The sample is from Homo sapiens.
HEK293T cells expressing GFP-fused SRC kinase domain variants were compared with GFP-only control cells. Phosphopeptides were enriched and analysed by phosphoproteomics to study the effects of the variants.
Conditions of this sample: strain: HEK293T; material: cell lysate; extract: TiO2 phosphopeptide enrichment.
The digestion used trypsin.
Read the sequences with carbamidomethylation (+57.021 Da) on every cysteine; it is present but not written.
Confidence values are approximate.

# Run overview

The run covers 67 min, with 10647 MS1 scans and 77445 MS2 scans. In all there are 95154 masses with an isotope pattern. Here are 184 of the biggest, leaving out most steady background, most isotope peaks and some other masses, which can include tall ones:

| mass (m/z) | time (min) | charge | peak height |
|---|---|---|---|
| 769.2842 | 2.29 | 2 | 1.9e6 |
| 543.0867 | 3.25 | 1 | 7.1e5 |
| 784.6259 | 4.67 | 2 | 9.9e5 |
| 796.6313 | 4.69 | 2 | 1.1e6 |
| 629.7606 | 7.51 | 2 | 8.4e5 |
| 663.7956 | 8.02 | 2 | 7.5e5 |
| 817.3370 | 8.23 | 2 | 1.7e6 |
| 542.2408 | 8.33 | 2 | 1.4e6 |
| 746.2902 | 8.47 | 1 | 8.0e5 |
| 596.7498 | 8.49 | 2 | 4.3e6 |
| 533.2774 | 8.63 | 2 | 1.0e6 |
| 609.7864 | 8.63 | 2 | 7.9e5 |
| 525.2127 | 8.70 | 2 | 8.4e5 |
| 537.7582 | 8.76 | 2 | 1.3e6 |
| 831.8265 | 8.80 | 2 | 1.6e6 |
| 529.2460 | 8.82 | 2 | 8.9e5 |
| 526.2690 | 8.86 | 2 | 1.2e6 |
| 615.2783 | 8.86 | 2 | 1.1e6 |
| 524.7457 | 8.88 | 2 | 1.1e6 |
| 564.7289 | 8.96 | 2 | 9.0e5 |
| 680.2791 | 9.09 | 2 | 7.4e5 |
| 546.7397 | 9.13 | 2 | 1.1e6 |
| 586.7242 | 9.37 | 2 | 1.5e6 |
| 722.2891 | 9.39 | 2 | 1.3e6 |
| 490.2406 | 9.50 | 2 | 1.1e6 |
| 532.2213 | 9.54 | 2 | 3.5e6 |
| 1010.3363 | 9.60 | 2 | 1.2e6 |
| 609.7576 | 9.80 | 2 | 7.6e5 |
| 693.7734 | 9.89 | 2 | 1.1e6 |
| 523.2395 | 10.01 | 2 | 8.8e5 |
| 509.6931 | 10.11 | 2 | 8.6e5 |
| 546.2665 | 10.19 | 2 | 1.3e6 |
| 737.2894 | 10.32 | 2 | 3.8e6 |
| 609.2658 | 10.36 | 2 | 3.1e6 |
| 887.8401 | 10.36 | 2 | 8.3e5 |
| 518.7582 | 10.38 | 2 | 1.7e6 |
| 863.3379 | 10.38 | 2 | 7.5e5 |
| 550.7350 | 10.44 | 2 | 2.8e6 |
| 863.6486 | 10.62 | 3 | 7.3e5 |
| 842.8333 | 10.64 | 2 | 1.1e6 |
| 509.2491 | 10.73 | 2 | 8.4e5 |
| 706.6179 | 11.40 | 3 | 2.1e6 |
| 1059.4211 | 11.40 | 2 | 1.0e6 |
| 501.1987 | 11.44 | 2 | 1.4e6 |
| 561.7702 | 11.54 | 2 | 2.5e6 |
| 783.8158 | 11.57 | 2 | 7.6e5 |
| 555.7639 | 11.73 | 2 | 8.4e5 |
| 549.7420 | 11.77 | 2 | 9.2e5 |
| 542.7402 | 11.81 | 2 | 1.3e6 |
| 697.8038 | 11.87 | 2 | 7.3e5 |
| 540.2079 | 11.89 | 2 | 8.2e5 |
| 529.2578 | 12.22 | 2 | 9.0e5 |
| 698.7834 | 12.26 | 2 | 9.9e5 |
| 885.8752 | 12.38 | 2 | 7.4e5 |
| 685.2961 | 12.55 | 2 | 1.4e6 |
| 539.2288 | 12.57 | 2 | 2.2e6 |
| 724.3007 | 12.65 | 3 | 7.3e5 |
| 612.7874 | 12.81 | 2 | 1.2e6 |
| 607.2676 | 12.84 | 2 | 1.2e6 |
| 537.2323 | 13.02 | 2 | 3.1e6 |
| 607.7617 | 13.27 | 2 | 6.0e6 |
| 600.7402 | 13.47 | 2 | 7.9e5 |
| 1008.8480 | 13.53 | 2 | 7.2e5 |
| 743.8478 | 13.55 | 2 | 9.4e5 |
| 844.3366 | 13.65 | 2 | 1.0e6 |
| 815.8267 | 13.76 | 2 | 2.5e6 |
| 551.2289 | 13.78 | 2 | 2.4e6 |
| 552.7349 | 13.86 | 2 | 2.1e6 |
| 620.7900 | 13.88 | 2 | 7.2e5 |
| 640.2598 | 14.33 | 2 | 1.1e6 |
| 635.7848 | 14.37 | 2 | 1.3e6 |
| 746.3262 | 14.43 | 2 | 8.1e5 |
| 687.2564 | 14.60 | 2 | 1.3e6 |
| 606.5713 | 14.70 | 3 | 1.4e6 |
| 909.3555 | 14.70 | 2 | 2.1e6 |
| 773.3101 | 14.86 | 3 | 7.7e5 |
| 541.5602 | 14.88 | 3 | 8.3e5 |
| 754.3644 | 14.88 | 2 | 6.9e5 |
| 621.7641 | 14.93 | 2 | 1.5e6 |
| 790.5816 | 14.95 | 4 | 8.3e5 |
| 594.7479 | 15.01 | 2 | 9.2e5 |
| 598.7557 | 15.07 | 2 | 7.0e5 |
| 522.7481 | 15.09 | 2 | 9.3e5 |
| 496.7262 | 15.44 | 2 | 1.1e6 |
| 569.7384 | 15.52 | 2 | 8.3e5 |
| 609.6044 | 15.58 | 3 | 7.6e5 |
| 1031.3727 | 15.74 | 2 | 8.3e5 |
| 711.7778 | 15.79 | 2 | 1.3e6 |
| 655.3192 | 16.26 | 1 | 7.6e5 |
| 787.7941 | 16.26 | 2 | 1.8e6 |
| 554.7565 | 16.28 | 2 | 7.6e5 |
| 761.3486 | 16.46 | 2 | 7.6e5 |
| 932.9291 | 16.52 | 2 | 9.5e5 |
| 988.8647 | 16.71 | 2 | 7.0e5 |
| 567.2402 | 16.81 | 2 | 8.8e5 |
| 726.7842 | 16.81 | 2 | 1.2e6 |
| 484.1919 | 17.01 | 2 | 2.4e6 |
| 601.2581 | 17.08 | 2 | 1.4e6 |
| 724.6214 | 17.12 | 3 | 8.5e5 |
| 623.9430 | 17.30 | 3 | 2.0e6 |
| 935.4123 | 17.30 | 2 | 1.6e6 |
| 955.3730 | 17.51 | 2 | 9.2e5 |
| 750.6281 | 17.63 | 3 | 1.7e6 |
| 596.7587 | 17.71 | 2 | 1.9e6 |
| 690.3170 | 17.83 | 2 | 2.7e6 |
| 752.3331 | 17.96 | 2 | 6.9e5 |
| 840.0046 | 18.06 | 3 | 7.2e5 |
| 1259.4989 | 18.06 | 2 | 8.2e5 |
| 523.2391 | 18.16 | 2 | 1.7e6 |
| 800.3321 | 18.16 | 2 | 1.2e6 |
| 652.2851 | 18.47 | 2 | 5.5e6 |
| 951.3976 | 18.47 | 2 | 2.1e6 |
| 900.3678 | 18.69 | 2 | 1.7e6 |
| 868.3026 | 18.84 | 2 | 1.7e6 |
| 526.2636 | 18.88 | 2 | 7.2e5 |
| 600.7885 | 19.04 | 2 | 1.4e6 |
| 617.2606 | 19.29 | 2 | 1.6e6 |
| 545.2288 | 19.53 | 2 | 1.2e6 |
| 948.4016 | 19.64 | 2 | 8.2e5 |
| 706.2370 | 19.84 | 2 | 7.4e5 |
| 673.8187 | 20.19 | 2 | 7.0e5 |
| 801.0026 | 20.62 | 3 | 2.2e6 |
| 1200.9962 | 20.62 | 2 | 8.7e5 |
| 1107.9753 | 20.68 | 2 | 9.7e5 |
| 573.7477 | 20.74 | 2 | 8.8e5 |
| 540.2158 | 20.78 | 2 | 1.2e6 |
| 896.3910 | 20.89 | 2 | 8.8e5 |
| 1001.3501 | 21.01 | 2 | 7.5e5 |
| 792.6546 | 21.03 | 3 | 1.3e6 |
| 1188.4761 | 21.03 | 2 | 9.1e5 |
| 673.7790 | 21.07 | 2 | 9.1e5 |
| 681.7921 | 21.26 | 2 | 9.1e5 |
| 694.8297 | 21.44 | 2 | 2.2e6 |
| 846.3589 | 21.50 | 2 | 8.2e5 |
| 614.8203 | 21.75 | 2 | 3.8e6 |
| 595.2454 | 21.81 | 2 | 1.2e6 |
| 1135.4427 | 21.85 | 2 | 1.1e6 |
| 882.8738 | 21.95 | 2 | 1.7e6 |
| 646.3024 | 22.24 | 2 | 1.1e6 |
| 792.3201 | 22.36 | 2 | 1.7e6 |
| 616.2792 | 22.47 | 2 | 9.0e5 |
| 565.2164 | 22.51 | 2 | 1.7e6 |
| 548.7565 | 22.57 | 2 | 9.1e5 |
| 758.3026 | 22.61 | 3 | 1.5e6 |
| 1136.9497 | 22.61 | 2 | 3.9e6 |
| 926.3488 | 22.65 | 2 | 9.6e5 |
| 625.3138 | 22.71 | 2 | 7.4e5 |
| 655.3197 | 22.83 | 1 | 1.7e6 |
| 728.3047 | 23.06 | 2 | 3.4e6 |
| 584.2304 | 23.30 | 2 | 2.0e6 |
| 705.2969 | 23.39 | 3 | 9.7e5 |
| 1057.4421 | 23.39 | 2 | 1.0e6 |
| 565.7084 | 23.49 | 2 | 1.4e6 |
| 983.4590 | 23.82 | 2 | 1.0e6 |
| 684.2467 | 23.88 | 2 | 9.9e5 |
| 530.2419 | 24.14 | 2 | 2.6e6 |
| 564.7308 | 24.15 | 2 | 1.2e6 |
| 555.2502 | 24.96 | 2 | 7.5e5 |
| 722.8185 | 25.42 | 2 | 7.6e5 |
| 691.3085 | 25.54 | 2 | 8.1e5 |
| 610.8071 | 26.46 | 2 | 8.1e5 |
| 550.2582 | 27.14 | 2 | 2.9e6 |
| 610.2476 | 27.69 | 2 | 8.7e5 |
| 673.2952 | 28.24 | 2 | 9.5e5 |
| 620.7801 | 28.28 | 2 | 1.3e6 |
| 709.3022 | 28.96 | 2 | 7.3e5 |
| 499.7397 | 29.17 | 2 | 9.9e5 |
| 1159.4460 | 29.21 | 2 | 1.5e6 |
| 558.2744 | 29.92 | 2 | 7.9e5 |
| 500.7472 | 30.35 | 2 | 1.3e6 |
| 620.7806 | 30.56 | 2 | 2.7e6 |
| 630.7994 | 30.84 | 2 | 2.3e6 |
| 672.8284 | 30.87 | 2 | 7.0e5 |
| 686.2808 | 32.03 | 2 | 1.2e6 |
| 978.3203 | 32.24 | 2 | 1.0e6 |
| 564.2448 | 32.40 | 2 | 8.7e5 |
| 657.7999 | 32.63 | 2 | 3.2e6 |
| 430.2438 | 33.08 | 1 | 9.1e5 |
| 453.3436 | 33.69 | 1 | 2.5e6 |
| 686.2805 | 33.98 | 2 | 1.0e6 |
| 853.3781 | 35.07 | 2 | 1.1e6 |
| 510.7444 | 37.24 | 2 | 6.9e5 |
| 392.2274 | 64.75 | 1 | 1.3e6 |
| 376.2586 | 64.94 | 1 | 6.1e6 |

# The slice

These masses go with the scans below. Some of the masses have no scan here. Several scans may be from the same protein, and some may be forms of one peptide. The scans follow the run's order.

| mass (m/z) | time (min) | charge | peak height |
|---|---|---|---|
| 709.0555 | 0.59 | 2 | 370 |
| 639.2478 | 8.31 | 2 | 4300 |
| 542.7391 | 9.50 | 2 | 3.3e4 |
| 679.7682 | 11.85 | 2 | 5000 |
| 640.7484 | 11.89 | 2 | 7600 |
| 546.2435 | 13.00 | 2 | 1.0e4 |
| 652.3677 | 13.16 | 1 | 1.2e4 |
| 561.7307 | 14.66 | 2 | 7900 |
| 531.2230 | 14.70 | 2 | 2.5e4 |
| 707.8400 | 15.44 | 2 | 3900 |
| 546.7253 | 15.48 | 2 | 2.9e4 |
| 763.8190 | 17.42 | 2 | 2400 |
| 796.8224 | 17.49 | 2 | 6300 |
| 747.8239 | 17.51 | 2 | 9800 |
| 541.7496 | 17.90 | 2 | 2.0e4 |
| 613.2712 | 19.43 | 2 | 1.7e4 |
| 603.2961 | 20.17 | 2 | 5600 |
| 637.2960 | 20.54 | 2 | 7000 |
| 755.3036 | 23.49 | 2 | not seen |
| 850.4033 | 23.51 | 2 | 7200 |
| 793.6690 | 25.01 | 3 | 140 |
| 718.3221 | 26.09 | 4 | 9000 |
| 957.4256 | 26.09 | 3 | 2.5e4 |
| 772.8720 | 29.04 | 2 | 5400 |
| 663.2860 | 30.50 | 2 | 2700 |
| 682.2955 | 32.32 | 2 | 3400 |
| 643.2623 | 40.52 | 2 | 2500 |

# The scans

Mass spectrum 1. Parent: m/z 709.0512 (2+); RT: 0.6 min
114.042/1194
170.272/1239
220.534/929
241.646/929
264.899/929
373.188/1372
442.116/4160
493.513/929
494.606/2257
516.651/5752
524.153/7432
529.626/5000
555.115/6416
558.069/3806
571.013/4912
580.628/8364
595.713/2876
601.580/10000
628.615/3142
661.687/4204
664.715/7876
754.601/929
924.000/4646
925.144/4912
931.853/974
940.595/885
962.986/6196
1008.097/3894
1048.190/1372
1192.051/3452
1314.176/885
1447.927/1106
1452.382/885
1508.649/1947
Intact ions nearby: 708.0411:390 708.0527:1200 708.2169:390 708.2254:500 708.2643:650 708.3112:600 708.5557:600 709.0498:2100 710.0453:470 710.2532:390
Shortlist: none found

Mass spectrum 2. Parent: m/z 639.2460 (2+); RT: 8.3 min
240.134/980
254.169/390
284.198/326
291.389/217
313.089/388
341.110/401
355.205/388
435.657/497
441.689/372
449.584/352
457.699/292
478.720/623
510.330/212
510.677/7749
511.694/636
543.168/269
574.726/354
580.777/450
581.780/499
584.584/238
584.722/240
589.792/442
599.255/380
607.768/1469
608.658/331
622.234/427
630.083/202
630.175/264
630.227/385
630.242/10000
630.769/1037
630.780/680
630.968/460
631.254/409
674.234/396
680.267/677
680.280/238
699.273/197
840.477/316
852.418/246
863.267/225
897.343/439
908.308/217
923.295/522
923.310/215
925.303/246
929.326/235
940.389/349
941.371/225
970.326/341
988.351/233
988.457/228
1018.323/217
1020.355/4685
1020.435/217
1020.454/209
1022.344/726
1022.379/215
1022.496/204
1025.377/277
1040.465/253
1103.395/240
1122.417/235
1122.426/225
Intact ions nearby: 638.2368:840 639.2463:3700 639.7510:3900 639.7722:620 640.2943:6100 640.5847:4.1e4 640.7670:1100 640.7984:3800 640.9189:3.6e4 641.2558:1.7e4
Shortlist: {"EKPY(ph)TCEDR": "confident, 99%"}
Source protein: Zinc finger protein 721 (ZNF721, Q8TF20)
Fragment matches:
y5: 680.267
y6 +Y(ph): 923.295
y7 +P: 1020.355
y7++: 510.677
y8++ +K: 574.726
b3 +EKP: 355.205
b5 +Y(ph)T: 699.273
b7 +CE: 988.351
b2-H2O: 240.134
b7-H2O: 970.326
p-H2O++: 630.242

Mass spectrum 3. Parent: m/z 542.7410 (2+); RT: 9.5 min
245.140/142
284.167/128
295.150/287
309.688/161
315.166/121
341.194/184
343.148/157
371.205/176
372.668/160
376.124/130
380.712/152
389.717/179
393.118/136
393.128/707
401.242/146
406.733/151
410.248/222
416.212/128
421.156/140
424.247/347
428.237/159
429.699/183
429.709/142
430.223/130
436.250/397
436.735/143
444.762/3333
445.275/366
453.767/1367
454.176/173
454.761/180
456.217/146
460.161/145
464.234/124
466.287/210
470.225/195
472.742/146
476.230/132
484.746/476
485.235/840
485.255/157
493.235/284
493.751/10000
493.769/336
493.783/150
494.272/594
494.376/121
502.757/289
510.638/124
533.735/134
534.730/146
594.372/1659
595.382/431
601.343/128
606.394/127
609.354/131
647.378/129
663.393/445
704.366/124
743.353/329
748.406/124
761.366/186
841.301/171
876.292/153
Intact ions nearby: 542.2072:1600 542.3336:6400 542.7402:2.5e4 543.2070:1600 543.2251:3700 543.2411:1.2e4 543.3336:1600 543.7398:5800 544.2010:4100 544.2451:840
Shortlist: {"S(ph)RS(ph)PPRPK": "confident, 99%"}
Source protein: Splicing factor Cactin (CACTIN, Q8WUQ7)
Fragment matches:
y5: 594.372
y6 +S(ph): 761.366
b6: 841.301
b6++: 421.156
y6-H3PO4: 663.393
y6-H2O: 743.353
y7-H3PO4++: 410.248
b3-H3PO4: 393.128
p-H3PO4++: 493.751
p-H2O++: 533.735

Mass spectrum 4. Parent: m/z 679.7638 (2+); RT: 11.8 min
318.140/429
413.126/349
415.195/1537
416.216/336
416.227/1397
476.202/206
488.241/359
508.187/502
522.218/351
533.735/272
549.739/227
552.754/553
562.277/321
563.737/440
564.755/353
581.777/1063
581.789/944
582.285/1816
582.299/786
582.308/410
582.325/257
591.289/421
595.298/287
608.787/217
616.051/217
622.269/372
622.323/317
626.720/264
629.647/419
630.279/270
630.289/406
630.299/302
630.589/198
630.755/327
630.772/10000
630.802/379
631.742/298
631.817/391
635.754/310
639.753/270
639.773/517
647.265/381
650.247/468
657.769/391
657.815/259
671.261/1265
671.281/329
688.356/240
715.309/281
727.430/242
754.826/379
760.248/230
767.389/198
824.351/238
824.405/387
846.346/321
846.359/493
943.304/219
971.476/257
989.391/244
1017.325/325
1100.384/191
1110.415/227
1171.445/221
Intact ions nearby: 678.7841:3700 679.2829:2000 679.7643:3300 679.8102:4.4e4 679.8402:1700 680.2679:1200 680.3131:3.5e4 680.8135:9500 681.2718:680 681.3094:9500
Shortlist: {"RS(ph)PSPGNS(ph)PSGR": "tentative, 40%", "RSPS(ph)PGNS(ph)PSGR": "doubtful, 20%"}
The site of the modification is ambiguous.
Source protein: Mitogen-activated protein kinase kinase kinase 1 (MAP3K1, Q13233), if the peptide is right
Fragment matches, taking the likeliest candidate:
y4: 416.227
b4: 508.187
b8: 943.304
p-H3PO4++: 630.772
p-NH3++: 671.261

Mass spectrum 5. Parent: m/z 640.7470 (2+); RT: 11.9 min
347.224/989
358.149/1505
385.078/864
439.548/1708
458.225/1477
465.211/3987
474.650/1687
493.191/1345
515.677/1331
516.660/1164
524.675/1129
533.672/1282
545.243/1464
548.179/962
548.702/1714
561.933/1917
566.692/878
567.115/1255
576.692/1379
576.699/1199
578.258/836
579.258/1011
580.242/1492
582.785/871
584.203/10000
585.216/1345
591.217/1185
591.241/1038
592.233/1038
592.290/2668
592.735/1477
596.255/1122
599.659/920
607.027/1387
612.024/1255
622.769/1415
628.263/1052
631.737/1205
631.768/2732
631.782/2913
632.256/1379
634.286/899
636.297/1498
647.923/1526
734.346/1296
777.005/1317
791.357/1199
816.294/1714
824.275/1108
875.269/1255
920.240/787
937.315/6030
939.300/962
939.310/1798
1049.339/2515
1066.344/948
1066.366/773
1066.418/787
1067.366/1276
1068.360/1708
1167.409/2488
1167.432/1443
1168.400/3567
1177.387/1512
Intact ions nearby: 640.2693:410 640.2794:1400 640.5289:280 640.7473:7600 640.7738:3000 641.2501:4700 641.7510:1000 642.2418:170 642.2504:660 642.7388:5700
Shortlist: {"ITENY(ph)DCGTK": "confident, 99%"}
Source protein: ATP-binding cassette sub-family F member 3 (ABCF3, Q9NUQ8)
Fragment matches:
y4: 465.211
y5 +D: 580.242
y7 +NY(ph): 937.315
y8 +E: 1066.344
y8++: 533.672
y9 +T: 1167.409
y9++: 584.203
b4: 458.225
b6 +Y(ph)D: 816.294
y8-NH3: 1049.339
y8-H2O++: 524.675
p-H2O++: 631.737

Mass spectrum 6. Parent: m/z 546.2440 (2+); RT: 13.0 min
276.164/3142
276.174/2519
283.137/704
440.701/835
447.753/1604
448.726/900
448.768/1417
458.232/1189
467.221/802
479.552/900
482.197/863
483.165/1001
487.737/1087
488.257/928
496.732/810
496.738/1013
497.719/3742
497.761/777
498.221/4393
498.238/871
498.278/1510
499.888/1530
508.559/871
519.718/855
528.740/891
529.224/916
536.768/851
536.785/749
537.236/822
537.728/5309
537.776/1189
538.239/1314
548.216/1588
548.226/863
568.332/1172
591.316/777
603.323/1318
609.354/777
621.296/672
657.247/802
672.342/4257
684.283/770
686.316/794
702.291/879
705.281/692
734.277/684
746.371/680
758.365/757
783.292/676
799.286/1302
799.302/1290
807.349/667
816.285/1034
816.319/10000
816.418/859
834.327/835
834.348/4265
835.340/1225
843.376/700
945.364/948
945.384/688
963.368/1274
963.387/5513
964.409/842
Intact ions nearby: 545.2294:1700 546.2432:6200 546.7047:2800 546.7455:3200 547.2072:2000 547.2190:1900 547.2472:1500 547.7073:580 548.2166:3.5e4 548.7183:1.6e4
Shortlist: {"KEY(ph)SLDTR": "confident, 99%"}
Source protein: Superkiller complex protein 8 (SKIC8, Q9GZS3)
Fragment matches:
y2 +TR: 276.164
y5 +SLD: 591.316
y6 +Y(ph): 834.348
y7 +E: 963.387
y7++: 482.197
b6: 816.319
y7-H2O: 945.364
b3-H2O: 483.165
b6-NH3: 799.286
p-H2O++: 537.236
p-NH3++: 537.728

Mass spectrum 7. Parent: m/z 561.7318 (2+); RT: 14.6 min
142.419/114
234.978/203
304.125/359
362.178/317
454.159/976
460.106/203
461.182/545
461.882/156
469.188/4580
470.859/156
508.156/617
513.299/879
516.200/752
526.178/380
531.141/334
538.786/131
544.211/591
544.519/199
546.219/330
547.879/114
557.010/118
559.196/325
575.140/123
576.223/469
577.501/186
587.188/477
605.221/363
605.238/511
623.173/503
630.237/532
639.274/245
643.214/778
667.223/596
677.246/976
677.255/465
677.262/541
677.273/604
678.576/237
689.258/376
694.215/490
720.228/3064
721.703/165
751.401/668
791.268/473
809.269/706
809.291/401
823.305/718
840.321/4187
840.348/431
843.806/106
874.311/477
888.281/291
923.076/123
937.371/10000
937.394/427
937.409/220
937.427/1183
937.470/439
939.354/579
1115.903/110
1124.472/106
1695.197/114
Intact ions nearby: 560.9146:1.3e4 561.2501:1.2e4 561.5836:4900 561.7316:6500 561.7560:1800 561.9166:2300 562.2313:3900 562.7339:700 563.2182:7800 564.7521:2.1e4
Shortlist: {"GQPYTY(ph)DAK": "tentative, 60%"}
Source protein: RPA-related protein RADX (RADX, Q6NSI4), if the peptide is right
Fragment matches:
y5: 677.255
y6 +Y: 840.321
y7 +P: 937.371
y7++: 469.188
y6-NH3: 823.305
b7-NH3: 888.281
internal-YTY(ph)D: 623.173
internal-PYTY(ph)D: 720.228
internal-PYTY(ph)DA: 791.268

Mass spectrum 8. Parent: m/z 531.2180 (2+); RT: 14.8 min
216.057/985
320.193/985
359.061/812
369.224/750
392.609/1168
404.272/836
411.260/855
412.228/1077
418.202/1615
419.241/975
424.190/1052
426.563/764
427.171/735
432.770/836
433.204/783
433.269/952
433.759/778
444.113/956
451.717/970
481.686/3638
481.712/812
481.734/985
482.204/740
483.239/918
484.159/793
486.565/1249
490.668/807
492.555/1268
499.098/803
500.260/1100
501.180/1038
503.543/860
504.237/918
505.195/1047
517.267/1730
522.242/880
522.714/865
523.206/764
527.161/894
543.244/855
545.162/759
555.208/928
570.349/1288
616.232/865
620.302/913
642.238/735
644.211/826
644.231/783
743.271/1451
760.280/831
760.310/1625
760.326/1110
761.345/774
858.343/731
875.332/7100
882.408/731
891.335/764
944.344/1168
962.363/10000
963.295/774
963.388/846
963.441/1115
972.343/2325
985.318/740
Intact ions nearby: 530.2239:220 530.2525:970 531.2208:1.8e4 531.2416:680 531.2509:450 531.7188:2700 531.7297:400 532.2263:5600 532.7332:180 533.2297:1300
Shortlist: {"VSDY(ph)VQDR": "confident, 99%"}
Source protein: tRNA (guanine-N(7)-)-methyltransferase (METTL1, Q9UBP6)
Fragment matches:
y3 +QDR: 418.202
y4 +V: 517.267
y5 +Y(ph): 760.310
y6 +D: 875.332
y7 +S: 962.363
y7++: 481.686
b4: 545.162
b5 +V: 644.231
y5-NH3: 743.271
y7-H2O: 944.344
b4-H2O: 527.161
p-NH3++: 522.714

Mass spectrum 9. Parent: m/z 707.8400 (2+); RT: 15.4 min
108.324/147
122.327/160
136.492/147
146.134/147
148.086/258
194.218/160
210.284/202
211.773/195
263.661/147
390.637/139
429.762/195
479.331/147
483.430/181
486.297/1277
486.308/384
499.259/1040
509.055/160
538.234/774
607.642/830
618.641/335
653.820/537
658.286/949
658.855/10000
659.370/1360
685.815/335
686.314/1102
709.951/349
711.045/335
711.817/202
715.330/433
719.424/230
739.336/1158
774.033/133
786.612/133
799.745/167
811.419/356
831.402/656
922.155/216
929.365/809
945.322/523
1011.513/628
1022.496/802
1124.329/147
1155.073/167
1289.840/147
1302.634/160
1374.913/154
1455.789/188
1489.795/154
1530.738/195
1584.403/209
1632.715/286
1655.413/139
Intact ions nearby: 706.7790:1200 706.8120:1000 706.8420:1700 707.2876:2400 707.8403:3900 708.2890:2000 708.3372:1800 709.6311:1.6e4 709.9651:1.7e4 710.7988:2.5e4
Shortlist: {"RSATSTSAS(ph)PTLR": "doubtful, 25%", "RSATSTS(ph)ASPTLR": "doubtful, 10%", "RSATS(ph)TSASPTLR": "doubtful, 10%", "RS(ph)ATSTSASPTLR": "doubtful, 5%"}
The site of the modification is ambiguous.
Source protein: Auxilin (DNAJC6, O75061), if the peptide is right
Fragment matches, taking the likeliest candidate:
y4: 486.308
b9: 929.365
b9-H3PO4: 831.402
p-H3PO4++: 658.855

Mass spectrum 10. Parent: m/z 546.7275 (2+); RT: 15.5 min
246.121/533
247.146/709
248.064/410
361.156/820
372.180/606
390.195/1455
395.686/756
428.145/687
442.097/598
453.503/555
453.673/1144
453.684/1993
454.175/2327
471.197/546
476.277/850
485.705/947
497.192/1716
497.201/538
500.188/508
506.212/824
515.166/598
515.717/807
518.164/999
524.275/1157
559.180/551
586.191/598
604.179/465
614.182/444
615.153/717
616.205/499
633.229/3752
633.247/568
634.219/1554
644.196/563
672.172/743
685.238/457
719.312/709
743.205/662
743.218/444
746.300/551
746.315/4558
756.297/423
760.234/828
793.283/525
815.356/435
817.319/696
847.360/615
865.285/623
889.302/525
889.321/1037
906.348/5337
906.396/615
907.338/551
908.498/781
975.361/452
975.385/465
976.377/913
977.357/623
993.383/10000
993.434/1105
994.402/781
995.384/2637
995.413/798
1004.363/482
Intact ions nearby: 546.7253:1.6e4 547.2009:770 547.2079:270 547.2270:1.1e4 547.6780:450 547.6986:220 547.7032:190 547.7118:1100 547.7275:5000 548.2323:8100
Shortlist: {"VSCLY(ph)NEK": "confident, 99%"}
Source protein: RPA-related protein RADX (RADX, Q6NSI4)
Fragment matches:
y3 +NEK: 390.195
y4 +Y(ph): 633.229
y5 +L: 746.315
y6 +C: 906.348
y6++: 453.673
y7 +S: 993.383
y7++: 497.192
y4-NH3: 616.205
y6-NH3: 889.321
y7-H2O: 975.361
b5-H2O: 685.238
internal-SCL: 361.156

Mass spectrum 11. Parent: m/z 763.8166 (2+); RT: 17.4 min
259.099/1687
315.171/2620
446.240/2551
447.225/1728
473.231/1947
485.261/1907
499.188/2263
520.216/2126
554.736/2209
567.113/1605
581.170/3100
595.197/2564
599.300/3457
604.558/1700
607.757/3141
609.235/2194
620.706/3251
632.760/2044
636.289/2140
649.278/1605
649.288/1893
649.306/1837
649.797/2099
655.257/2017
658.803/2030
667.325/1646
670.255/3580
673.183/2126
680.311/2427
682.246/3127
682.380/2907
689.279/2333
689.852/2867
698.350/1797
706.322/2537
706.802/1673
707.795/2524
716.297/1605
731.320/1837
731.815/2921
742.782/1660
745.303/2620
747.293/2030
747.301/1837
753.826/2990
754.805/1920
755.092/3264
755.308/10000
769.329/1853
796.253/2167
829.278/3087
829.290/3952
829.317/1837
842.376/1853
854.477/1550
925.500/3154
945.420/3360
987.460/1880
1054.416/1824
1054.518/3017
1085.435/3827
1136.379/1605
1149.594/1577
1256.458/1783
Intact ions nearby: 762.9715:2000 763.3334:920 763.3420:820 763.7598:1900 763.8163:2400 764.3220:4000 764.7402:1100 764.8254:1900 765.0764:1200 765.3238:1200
Shortlist: {"NDY(ph)EARPQYYK": "fairly confident, 90%"}
Source protein: Protein diaphanous homolog 1 (DIAPH1, O60610)
Fragment matches:
y3 +YYK: 473.231
y5 +PQ: 698.350
y7 +AR: 925.500
y8 +E: 1054.518
y9++ +Y(ph): 649.288
y10++ +D: 706.802
b5: 673.183
b6 +R: 829.290
b8 +PQ: 1054.416
b9++ +Y: 609.235
b10-NH3++: 682.246
p-H2O++: 754.805
p-NH3++: 755.308

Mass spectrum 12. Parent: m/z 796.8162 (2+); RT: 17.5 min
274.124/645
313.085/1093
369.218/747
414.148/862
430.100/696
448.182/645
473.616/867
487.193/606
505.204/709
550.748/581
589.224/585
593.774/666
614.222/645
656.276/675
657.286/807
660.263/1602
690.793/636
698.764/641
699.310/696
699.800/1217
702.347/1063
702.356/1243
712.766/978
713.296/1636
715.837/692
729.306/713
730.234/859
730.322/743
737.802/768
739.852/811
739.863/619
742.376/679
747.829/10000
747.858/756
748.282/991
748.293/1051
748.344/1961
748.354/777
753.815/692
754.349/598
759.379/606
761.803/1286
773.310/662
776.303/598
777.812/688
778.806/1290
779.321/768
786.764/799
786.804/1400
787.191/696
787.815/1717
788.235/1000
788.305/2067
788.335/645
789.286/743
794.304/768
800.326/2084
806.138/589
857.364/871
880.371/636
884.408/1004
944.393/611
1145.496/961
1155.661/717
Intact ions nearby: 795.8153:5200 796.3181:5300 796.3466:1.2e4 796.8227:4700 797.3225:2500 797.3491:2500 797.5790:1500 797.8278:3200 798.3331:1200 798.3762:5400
Shortlist: {"WSSSGSGSGSGSGS(ph)LGR": "leaning, 65%", "WSSSGSGSGSGS(ph)GSLGR": "doubtful, 20%"}
The site of the modification is ambiguous.
Source protein: Palmitoyltransferase ZDHHC18 (ZDHHC18, Q9NUE0)
Fragment matches, taking the likeliest candidate:
y6: 656.276
y7 +G: 713.296
y8 +S: 800.326
y10 +SG: 944.393
y15++: 660.263
b4: 448.182
b5 +G: 505.204
y8-H3PO4: 702.356
y9-H3PO4: 759.379
b5-H2O: 487.193
p-H3PO4++: 747.829
p-H2O++: 787.815
p-NH3++: 788.305

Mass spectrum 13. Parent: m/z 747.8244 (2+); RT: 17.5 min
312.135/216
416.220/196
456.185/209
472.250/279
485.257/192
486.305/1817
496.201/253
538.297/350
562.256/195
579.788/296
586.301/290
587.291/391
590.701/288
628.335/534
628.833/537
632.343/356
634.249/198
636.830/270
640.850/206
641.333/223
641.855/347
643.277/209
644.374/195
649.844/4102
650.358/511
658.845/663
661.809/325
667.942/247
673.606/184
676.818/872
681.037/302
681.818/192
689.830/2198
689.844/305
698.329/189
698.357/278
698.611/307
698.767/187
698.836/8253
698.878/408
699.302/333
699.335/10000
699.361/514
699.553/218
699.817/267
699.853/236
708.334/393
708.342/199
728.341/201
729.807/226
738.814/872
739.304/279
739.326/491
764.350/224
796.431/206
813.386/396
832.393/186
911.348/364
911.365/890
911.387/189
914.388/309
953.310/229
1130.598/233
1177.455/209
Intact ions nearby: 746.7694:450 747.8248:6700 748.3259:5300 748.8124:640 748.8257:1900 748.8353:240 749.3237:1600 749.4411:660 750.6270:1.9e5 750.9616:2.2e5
Shortlist: {"RSATS(ph)TSAS(ph)PTLR": "doubtful, 20%", "RSATS(ph)TS(ph)ASPTLR": "doubtful, 15%", "RSATSTS(ph)AS(ph)PTLR": "doubtful, 10%", "RSATST(ph)SAS(ph)PTLR": "doubtful, 10%"}
The site of the modification is ambiguous.
Source protein: Auxilin (DNAJC6, O75061), if the peptide is right
Fragment matches, taking the likeliest candidate:
y4: 486.305
b4: 416.220
b6-H3PO4: 586.301
b9-H3PO4: 911.365
b9-H3PO4++: 456.185
p-H3PO4++: 698.836
p-H2O++: 738.814
p-NH3++: 739.304
p-H3PO4++ isotope: 699.335

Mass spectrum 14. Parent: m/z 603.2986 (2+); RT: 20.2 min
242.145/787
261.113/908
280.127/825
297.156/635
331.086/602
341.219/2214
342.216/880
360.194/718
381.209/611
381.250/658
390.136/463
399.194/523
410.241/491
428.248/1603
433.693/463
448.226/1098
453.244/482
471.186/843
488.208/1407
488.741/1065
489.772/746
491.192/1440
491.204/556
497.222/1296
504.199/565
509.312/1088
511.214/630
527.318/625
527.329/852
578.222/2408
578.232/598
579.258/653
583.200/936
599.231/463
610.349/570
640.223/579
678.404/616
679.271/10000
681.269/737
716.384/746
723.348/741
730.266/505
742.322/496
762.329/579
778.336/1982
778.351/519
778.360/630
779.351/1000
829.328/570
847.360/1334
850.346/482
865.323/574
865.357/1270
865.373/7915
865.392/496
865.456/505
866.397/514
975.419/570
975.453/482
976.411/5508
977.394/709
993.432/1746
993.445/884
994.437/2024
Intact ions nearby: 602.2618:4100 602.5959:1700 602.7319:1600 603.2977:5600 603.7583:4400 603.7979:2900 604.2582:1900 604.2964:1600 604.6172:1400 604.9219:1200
Shortlist: {"VIQSVTSY(ph)TK": "confident, 99%"}
Source protein: Auxilin (DNAJC6, O75061)
Fragment matches:
y3 +Y(ph)TK: 491.192
y4 +S: 578.222
y5 +T: 679.271
y6 +V: 778.336
y7 +S: 865.373
y8 +Q: 993.432
y8++: 497.222
b3 +VIQ: 341.219
b4 +S: 428.248
b5 +V: 527.318
y7-H2O: 847.360
y8-H2O: 975.419
y8-NH3: 976.411
y8-H2O++: 488.208
b4-H2O: 410.241
b5-H2O: 509.312
b6-H2O: 610.349
y8 isotope: 994.437

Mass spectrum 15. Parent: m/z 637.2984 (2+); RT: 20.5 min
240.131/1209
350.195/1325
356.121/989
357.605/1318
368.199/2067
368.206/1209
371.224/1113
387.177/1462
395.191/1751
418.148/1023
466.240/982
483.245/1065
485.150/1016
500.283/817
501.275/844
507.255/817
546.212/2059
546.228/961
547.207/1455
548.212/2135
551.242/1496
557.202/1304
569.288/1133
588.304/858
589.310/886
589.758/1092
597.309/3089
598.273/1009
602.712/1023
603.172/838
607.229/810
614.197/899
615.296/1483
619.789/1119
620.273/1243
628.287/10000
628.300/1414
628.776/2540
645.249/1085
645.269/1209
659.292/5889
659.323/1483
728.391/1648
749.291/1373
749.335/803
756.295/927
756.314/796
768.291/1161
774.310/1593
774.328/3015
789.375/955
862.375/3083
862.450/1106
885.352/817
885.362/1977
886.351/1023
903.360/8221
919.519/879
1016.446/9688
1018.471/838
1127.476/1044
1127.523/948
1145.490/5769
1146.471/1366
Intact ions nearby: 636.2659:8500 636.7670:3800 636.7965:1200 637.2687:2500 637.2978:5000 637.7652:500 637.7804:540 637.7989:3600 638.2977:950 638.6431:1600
Shortlist: {"KEIEDLQY(ph)R": "confident, 99%"}
Source protein: RPA-related protein RADX (RADX, Q6NSI4)
Fragment matches:
y2 +Y(ph)R: 418.148
y3 +Q: 546.212
y4 +L: 659.292
y5 +D: 774.310
y6 +E: 903.360
y7 +I: 1016.446
y8 +E: 1145.490
b3 +KEI: 371.224
b5 +ED: 615.296
b6 +L: 728.391
y5-H2O: 756.314
y6-H2O: 885.352
y8-H2O: 1127.476
b2-H2O: 240.131
b4-NH3: 483.245
b5-NH3: 598.273
p-H3PO4++: 588.304
p-H2O++: 628.287
p-NH3++: 628.776

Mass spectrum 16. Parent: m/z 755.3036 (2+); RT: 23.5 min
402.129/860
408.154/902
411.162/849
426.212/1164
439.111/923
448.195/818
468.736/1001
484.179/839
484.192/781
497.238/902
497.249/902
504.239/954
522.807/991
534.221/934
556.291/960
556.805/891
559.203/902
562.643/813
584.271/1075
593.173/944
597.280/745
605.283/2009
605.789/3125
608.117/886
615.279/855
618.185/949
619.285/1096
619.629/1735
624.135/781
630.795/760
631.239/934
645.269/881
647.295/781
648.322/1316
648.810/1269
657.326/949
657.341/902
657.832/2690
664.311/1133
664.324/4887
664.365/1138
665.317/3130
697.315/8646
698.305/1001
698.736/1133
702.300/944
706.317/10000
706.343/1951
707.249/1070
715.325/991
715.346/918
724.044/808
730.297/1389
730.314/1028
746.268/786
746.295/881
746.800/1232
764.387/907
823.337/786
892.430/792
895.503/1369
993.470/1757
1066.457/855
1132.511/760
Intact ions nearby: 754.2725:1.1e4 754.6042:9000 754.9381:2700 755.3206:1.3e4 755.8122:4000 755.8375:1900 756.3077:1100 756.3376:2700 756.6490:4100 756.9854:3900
Shortlist: {"DSS(ph)FTEVPRS(ph)PK": "leaning, 75%", "DS(ph)SFTEVPRS(ph)PK": "doubtful, 25%"}
The site of the modification is ambiguous.
Source protein: Isoform 2 of Supervillin (SVIL, O95425-2) (or a close relative)
Fragment matches, taking the likeliest candidate:
y3 +S(ph)PK: 411.162
y5 +PR: 664.324
y7 +EV: 892.430
y8 +T: 993.470
y8++: 497.238
b5: 618.185
y5-NH3: 647.295
y8-H3PO4: 895.503
y10-H3PO4++: 605.283
y10-H2O++: 645.269
y11-H3PO4++: 648.810
p-H3PO4++: 706.317
p-H2O++: 746.295
p-NH3++: 746.800

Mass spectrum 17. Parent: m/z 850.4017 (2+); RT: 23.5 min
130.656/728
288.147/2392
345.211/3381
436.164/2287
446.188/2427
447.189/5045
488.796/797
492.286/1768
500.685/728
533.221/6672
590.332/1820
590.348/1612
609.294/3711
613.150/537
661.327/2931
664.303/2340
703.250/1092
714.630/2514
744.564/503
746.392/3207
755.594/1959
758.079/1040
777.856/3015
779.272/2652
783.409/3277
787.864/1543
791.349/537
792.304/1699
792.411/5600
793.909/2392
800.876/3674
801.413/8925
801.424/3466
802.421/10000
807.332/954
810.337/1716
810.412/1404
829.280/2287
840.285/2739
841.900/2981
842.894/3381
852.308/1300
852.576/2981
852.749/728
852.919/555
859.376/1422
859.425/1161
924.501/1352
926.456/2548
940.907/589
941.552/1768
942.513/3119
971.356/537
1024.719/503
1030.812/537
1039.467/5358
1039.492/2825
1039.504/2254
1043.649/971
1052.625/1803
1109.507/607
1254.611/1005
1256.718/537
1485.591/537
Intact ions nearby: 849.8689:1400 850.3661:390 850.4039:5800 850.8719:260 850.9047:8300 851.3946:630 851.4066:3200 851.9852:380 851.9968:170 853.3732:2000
Shortlist: unknown

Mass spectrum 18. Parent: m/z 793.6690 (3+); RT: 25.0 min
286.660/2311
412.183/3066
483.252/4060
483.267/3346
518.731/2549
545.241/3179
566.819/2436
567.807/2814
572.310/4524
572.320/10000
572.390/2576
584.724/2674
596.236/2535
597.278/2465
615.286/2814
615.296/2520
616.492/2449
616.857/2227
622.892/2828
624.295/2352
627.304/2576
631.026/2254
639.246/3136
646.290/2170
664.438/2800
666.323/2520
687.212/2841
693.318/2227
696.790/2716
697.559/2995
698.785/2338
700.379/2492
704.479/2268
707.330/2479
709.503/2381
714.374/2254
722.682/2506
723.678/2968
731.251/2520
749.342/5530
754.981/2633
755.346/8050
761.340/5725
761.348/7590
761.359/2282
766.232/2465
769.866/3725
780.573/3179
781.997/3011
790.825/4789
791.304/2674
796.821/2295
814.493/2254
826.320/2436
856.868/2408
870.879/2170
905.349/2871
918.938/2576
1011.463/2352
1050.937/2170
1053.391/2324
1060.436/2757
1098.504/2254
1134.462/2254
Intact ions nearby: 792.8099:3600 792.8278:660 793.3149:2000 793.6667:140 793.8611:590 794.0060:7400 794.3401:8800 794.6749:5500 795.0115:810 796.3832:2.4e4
Shortlist: {"AEEGGRQSGES(ph)LSSTALGT(ph)PER": "doubtful, 35%", "AEEGGRQSGESLS(ph)STALGT(ph)PER": "doubtful, 20%", "AEEGGRQS(ph)GESLSSTALGT(ph)PER": "doubtful, 15%"}
The site of the modification is ambiguous.
Source protein: Transcription factor SOX-5 (SOX5, P35711), if the peptide is right
Fragment matches, taking the likeliest candidate:
y5: 639.246
y7++ +AL: 412.183
y9 +ST: 1011.463
y10 +S: 1098.504
y15++: 826.320
b11++: 584.724
b17++: 870.879
y11-H2O++: 597.278

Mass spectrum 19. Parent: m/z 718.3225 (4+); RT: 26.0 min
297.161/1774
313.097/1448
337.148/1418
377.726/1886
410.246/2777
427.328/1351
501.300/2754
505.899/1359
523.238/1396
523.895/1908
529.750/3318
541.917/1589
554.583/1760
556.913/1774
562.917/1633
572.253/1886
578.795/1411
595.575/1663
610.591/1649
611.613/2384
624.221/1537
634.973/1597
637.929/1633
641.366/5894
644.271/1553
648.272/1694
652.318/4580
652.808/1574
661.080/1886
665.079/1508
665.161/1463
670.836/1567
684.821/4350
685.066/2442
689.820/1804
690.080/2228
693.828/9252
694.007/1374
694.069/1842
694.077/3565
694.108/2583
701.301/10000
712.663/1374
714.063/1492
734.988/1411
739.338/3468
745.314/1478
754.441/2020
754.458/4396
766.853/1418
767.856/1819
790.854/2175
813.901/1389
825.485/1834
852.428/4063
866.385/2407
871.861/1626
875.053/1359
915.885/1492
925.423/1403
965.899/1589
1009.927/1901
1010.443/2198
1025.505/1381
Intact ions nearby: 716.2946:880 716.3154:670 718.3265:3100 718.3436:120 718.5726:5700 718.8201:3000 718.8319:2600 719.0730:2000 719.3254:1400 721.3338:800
Shortlist: {"HIKEEPLS(ph)EEEPCTSTAIAS(ph)PEKK": "fairly confident, 85%"}
Source protein: Nucleolar protein 58 (NOP58, Q9Y2X3)
Fragment matches:
y4: 501.300
y6 +AS(ph): 739.338
y7 +I: 852.428
y19+++: 745.314
b9++: 572.253
b11++ +EE: 701.301
b17++: 1009.927
b19+++ +IA: 734.988
y6-H3PO4: 641.366
y7-H3PO4: 754.441
y7-H3PO4++: 377.726
y8-H3PO4: 825.485
y14-H2O++: 790.854
b11-H3PO4++: 652.318
b14-NH3++: 871.861
b16-H3PO4++: 925.423
b16-NH3++: 965.899
p-H3PO4++++: 693.828
p-NH3++++: 714.063
p-H3PO4++++ isotope: 694.077

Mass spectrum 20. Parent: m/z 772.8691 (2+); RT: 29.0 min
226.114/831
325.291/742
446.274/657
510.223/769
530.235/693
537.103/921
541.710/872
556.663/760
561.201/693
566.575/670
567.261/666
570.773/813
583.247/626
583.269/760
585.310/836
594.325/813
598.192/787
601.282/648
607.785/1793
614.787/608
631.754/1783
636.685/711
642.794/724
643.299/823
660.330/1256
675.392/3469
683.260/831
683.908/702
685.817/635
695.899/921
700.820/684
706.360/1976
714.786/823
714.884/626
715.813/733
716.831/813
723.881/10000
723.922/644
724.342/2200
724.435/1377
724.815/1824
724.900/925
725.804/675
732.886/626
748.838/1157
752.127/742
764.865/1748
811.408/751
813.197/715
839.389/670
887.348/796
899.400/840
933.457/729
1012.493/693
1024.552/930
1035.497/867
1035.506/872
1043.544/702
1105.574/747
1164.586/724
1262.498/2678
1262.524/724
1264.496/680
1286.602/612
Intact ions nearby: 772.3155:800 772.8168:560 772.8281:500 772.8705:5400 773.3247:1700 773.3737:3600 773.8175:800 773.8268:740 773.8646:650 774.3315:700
Shortlist: {"FIGS(ph)PRTPVS(ph)PVK": "leaning, 65%", "FIGSPRT(ph)PVS(ph)PVK": "doubtful, 25%"}
The site of the modification is ambiguous.
Source protein: Ribosomal protein S6 kinase beta-1 (RPS6KB1, P23443)
Fragment matches, taking the likeliest candidate:
y4: 510.223
y6 +PV: 706.360
y11++: 642.794
b7: 839.389
b9 +PV: 1035.506
y9-NH3: 1043.544
b11-H3PO4++: 601.282
p-H3PO4++: 723.881
y11++ isotope: 643.299

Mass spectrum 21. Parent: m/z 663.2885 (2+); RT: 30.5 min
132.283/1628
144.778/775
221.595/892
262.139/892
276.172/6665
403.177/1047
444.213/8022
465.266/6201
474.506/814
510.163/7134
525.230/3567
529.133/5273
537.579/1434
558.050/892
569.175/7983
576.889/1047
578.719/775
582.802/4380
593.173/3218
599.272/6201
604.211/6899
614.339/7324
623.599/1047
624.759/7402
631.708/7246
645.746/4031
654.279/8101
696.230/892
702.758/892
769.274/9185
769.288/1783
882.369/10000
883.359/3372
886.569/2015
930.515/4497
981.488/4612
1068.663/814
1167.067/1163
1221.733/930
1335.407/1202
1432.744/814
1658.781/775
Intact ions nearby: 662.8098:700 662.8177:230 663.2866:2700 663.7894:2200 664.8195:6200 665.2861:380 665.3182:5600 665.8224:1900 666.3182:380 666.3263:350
Shortlist: {"SENLIY(ph)TYDK": "leaning, 80%", "SENLIYTY(ph)DK": "doubtful, 5%"}
The site of the modification is ambiguous.
Source protein: Transforming growth factor-beta receptor-associated protein 1 (TGFBRAP1, Q8WUH2)
Fragment matches, taking the likeliest candidate:
y2 +DK: 262.139
y5 +Y(ph)TY: 769.274
y6 +I: 882.369
b4: 444.213
b7-H2O: 883.359
p-H2O++: 654.279

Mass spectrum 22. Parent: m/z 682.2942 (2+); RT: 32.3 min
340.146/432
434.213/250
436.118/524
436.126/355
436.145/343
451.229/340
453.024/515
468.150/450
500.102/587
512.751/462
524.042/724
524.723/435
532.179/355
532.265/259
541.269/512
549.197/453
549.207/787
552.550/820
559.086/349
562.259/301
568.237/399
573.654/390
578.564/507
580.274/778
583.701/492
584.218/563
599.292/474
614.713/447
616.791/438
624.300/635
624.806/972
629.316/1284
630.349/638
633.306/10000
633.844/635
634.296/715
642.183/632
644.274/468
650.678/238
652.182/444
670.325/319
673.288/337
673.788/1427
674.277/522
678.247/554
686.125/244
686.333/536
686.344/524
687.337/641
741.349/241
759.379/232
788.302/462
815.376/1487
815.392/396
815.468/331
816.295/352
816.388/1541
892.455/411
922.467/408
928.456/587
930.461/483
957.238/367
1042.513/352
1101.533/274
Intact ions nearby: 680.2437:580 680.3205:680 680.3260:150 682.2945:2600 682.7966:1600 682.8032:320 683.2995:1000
Shortlist: {"S(ph)PGNLEGPWGGGR": "confident, 99%"}
Source protein: Putative GTP-binding protein 6 (GTPBP6, O43824)
Fragment matches:
y5: 532.265
y6 +P: 629.316
y7 +G: 686.333
y8 +E: 815.376
y9 +L: 928.456
y10 +N: 1042.513
b4: 436.126
b5 +L: 549.207
b6 +E: 678.247
y10-H2O++: 512.751
y11-H2O++: 541.269
b5-H3PO4: 451.229
b5-NH3: 532.179
b6-H3PO4: 580.274
p-H3PO4++: 633.306
p-H2O++: 673.288
p-NH3++: 673.788

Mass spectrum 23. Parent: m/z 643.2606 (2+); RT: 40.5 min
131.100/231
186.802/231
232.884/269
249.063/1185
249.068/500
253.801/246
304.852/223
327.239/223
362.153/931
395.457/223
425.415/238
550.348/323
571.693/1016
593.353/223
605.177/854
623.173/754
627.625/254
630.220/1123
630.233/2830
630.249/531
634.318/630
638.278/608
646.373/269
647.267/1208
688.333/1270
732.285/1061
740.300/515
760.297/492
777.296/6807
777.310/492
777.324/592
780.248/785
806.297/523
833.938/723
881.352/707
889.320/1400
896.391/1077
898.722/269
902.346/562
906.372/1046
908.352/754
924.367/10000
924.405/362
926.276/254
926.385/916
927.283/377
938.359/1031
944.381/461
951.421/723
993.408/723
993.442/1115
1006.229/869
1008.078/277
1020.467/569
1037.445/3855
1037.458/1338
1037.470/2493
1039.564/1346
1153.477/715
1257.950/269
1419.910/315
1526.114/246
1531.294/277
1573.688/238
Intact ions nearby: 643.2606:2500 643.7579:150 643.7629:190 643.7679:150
Shortlist: {"KSGNY(ph)FFLDD": "fairly confident, 90%"}
Source protein: ATP-binding cassette sub-family E member 1 (ABCE1, P61221)
Fragment matches:
y2 +DD: 249.068
y3 +L: 362.153
b5: 630.233
b6 +F: 777.296
b7 +F: 924.367
b8 +L: 1037.445
y5-H2O: 638.278
b7-H2O: 906.372

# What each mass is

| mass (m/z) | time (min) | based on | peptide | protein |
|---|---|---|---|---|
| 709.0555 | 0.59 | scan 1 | unknown | - |
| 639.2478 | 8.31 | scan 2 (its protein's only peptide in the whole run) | EKPY(ph)TCEDR | ZNF721 (rests on one peptide) |
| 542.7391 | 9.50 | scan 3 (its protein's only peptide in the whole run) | S(ph)RS(ph)PPRPK | CACTIN (rests on one peptide) |
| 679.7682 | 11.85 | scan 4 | RS(ph)PSPGNS(ph)PSGR (only a guess) | MAP3K1, if the peptide is right |
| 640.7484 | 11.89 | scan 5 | ITENY(ph)DCGTK | ABCF3 |
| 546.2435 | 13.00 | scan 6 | KEY(ph)SLDTR | SKIC8 |
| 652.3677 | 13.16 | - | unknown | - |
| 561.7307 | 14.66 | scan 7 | GQPYTY(ph)DAK (uncertain) | RADX, if the peptide is right |
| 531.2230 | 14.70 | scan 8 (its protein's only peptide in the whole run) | VSDY(ph)VQDR | METTL1 (rests on one peptide) |
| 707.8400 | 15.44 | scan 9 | RSATSTSAS(ph)PTLR (only a guess) | DNAJC6, if the peptide is right |
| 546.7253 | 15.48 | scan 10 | VSCLY(ph)NEK | RADX |
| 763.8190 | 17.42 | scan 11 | NDY(ph)EARPQYYK | DIAPH1 |
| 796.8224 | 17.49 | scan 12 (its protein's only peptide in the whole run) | WSSSGSGSGSGSGS(ph)LGR (site uncertain) | ZDHHC18 (rests on one peptide) |
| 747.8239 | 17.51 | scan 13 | RSATS(ph)TSAS(ph)PTLR (only a guess) | DNAJC6, if the peptide is right |
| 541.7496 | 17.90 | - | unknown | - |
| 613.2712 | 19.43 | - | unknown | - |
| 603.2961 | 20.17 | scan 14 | VIQSVTSY(ph)TK | DNAJC6 |
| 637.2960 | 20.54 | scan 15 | KEIEDLQY(ph)R | RADX |
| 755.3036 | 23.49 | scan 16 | DSS(ph)FTEVPRS(ph)PK (site uncertain) | SVIL (or a close relative) |
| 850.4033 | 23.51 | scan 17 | unknown | - |
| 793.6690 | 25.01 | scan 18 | AEEGGRQSGES(ph)LSSTALGT(ph)PER (only a guess) | SOX5, if the peptide is right |
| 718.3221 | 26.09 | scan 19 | HIKEEPLS(ph)EEEPCTSTAIAS(ph)PEKK | NOP58 |
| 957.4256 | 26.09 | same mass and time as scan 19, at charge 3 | HIKEEPLS(ph)EEEPCTSTAIAS(ph)PEKK | NOP58 |
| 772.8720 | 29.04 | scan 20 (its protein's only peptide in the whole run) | FIGS(ph)PRTPVS(ph)PVK (site uncertain) | RPS6KB1 (rests on one peptide) |
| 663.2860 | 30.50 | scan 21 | SENLIY(ph)TYDK (site uncertain) | TGFBRAP1 |
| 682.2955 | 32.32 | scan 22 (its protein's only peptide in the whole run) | S(ph)PGNLEGPWGGGR | GTPBP6 (rests on one peptide) |
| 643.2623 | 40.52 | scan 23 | KSGNY(ph)FFLDD | ABCE1 |

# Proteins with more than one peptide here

- Scans 10 and 15: 2 peptides of RPA-related protein RADX (RADX, Q6NSI4). These scans cover residues 134-141 and 537-545 of its 855 residues. Scan 7 may belong here too.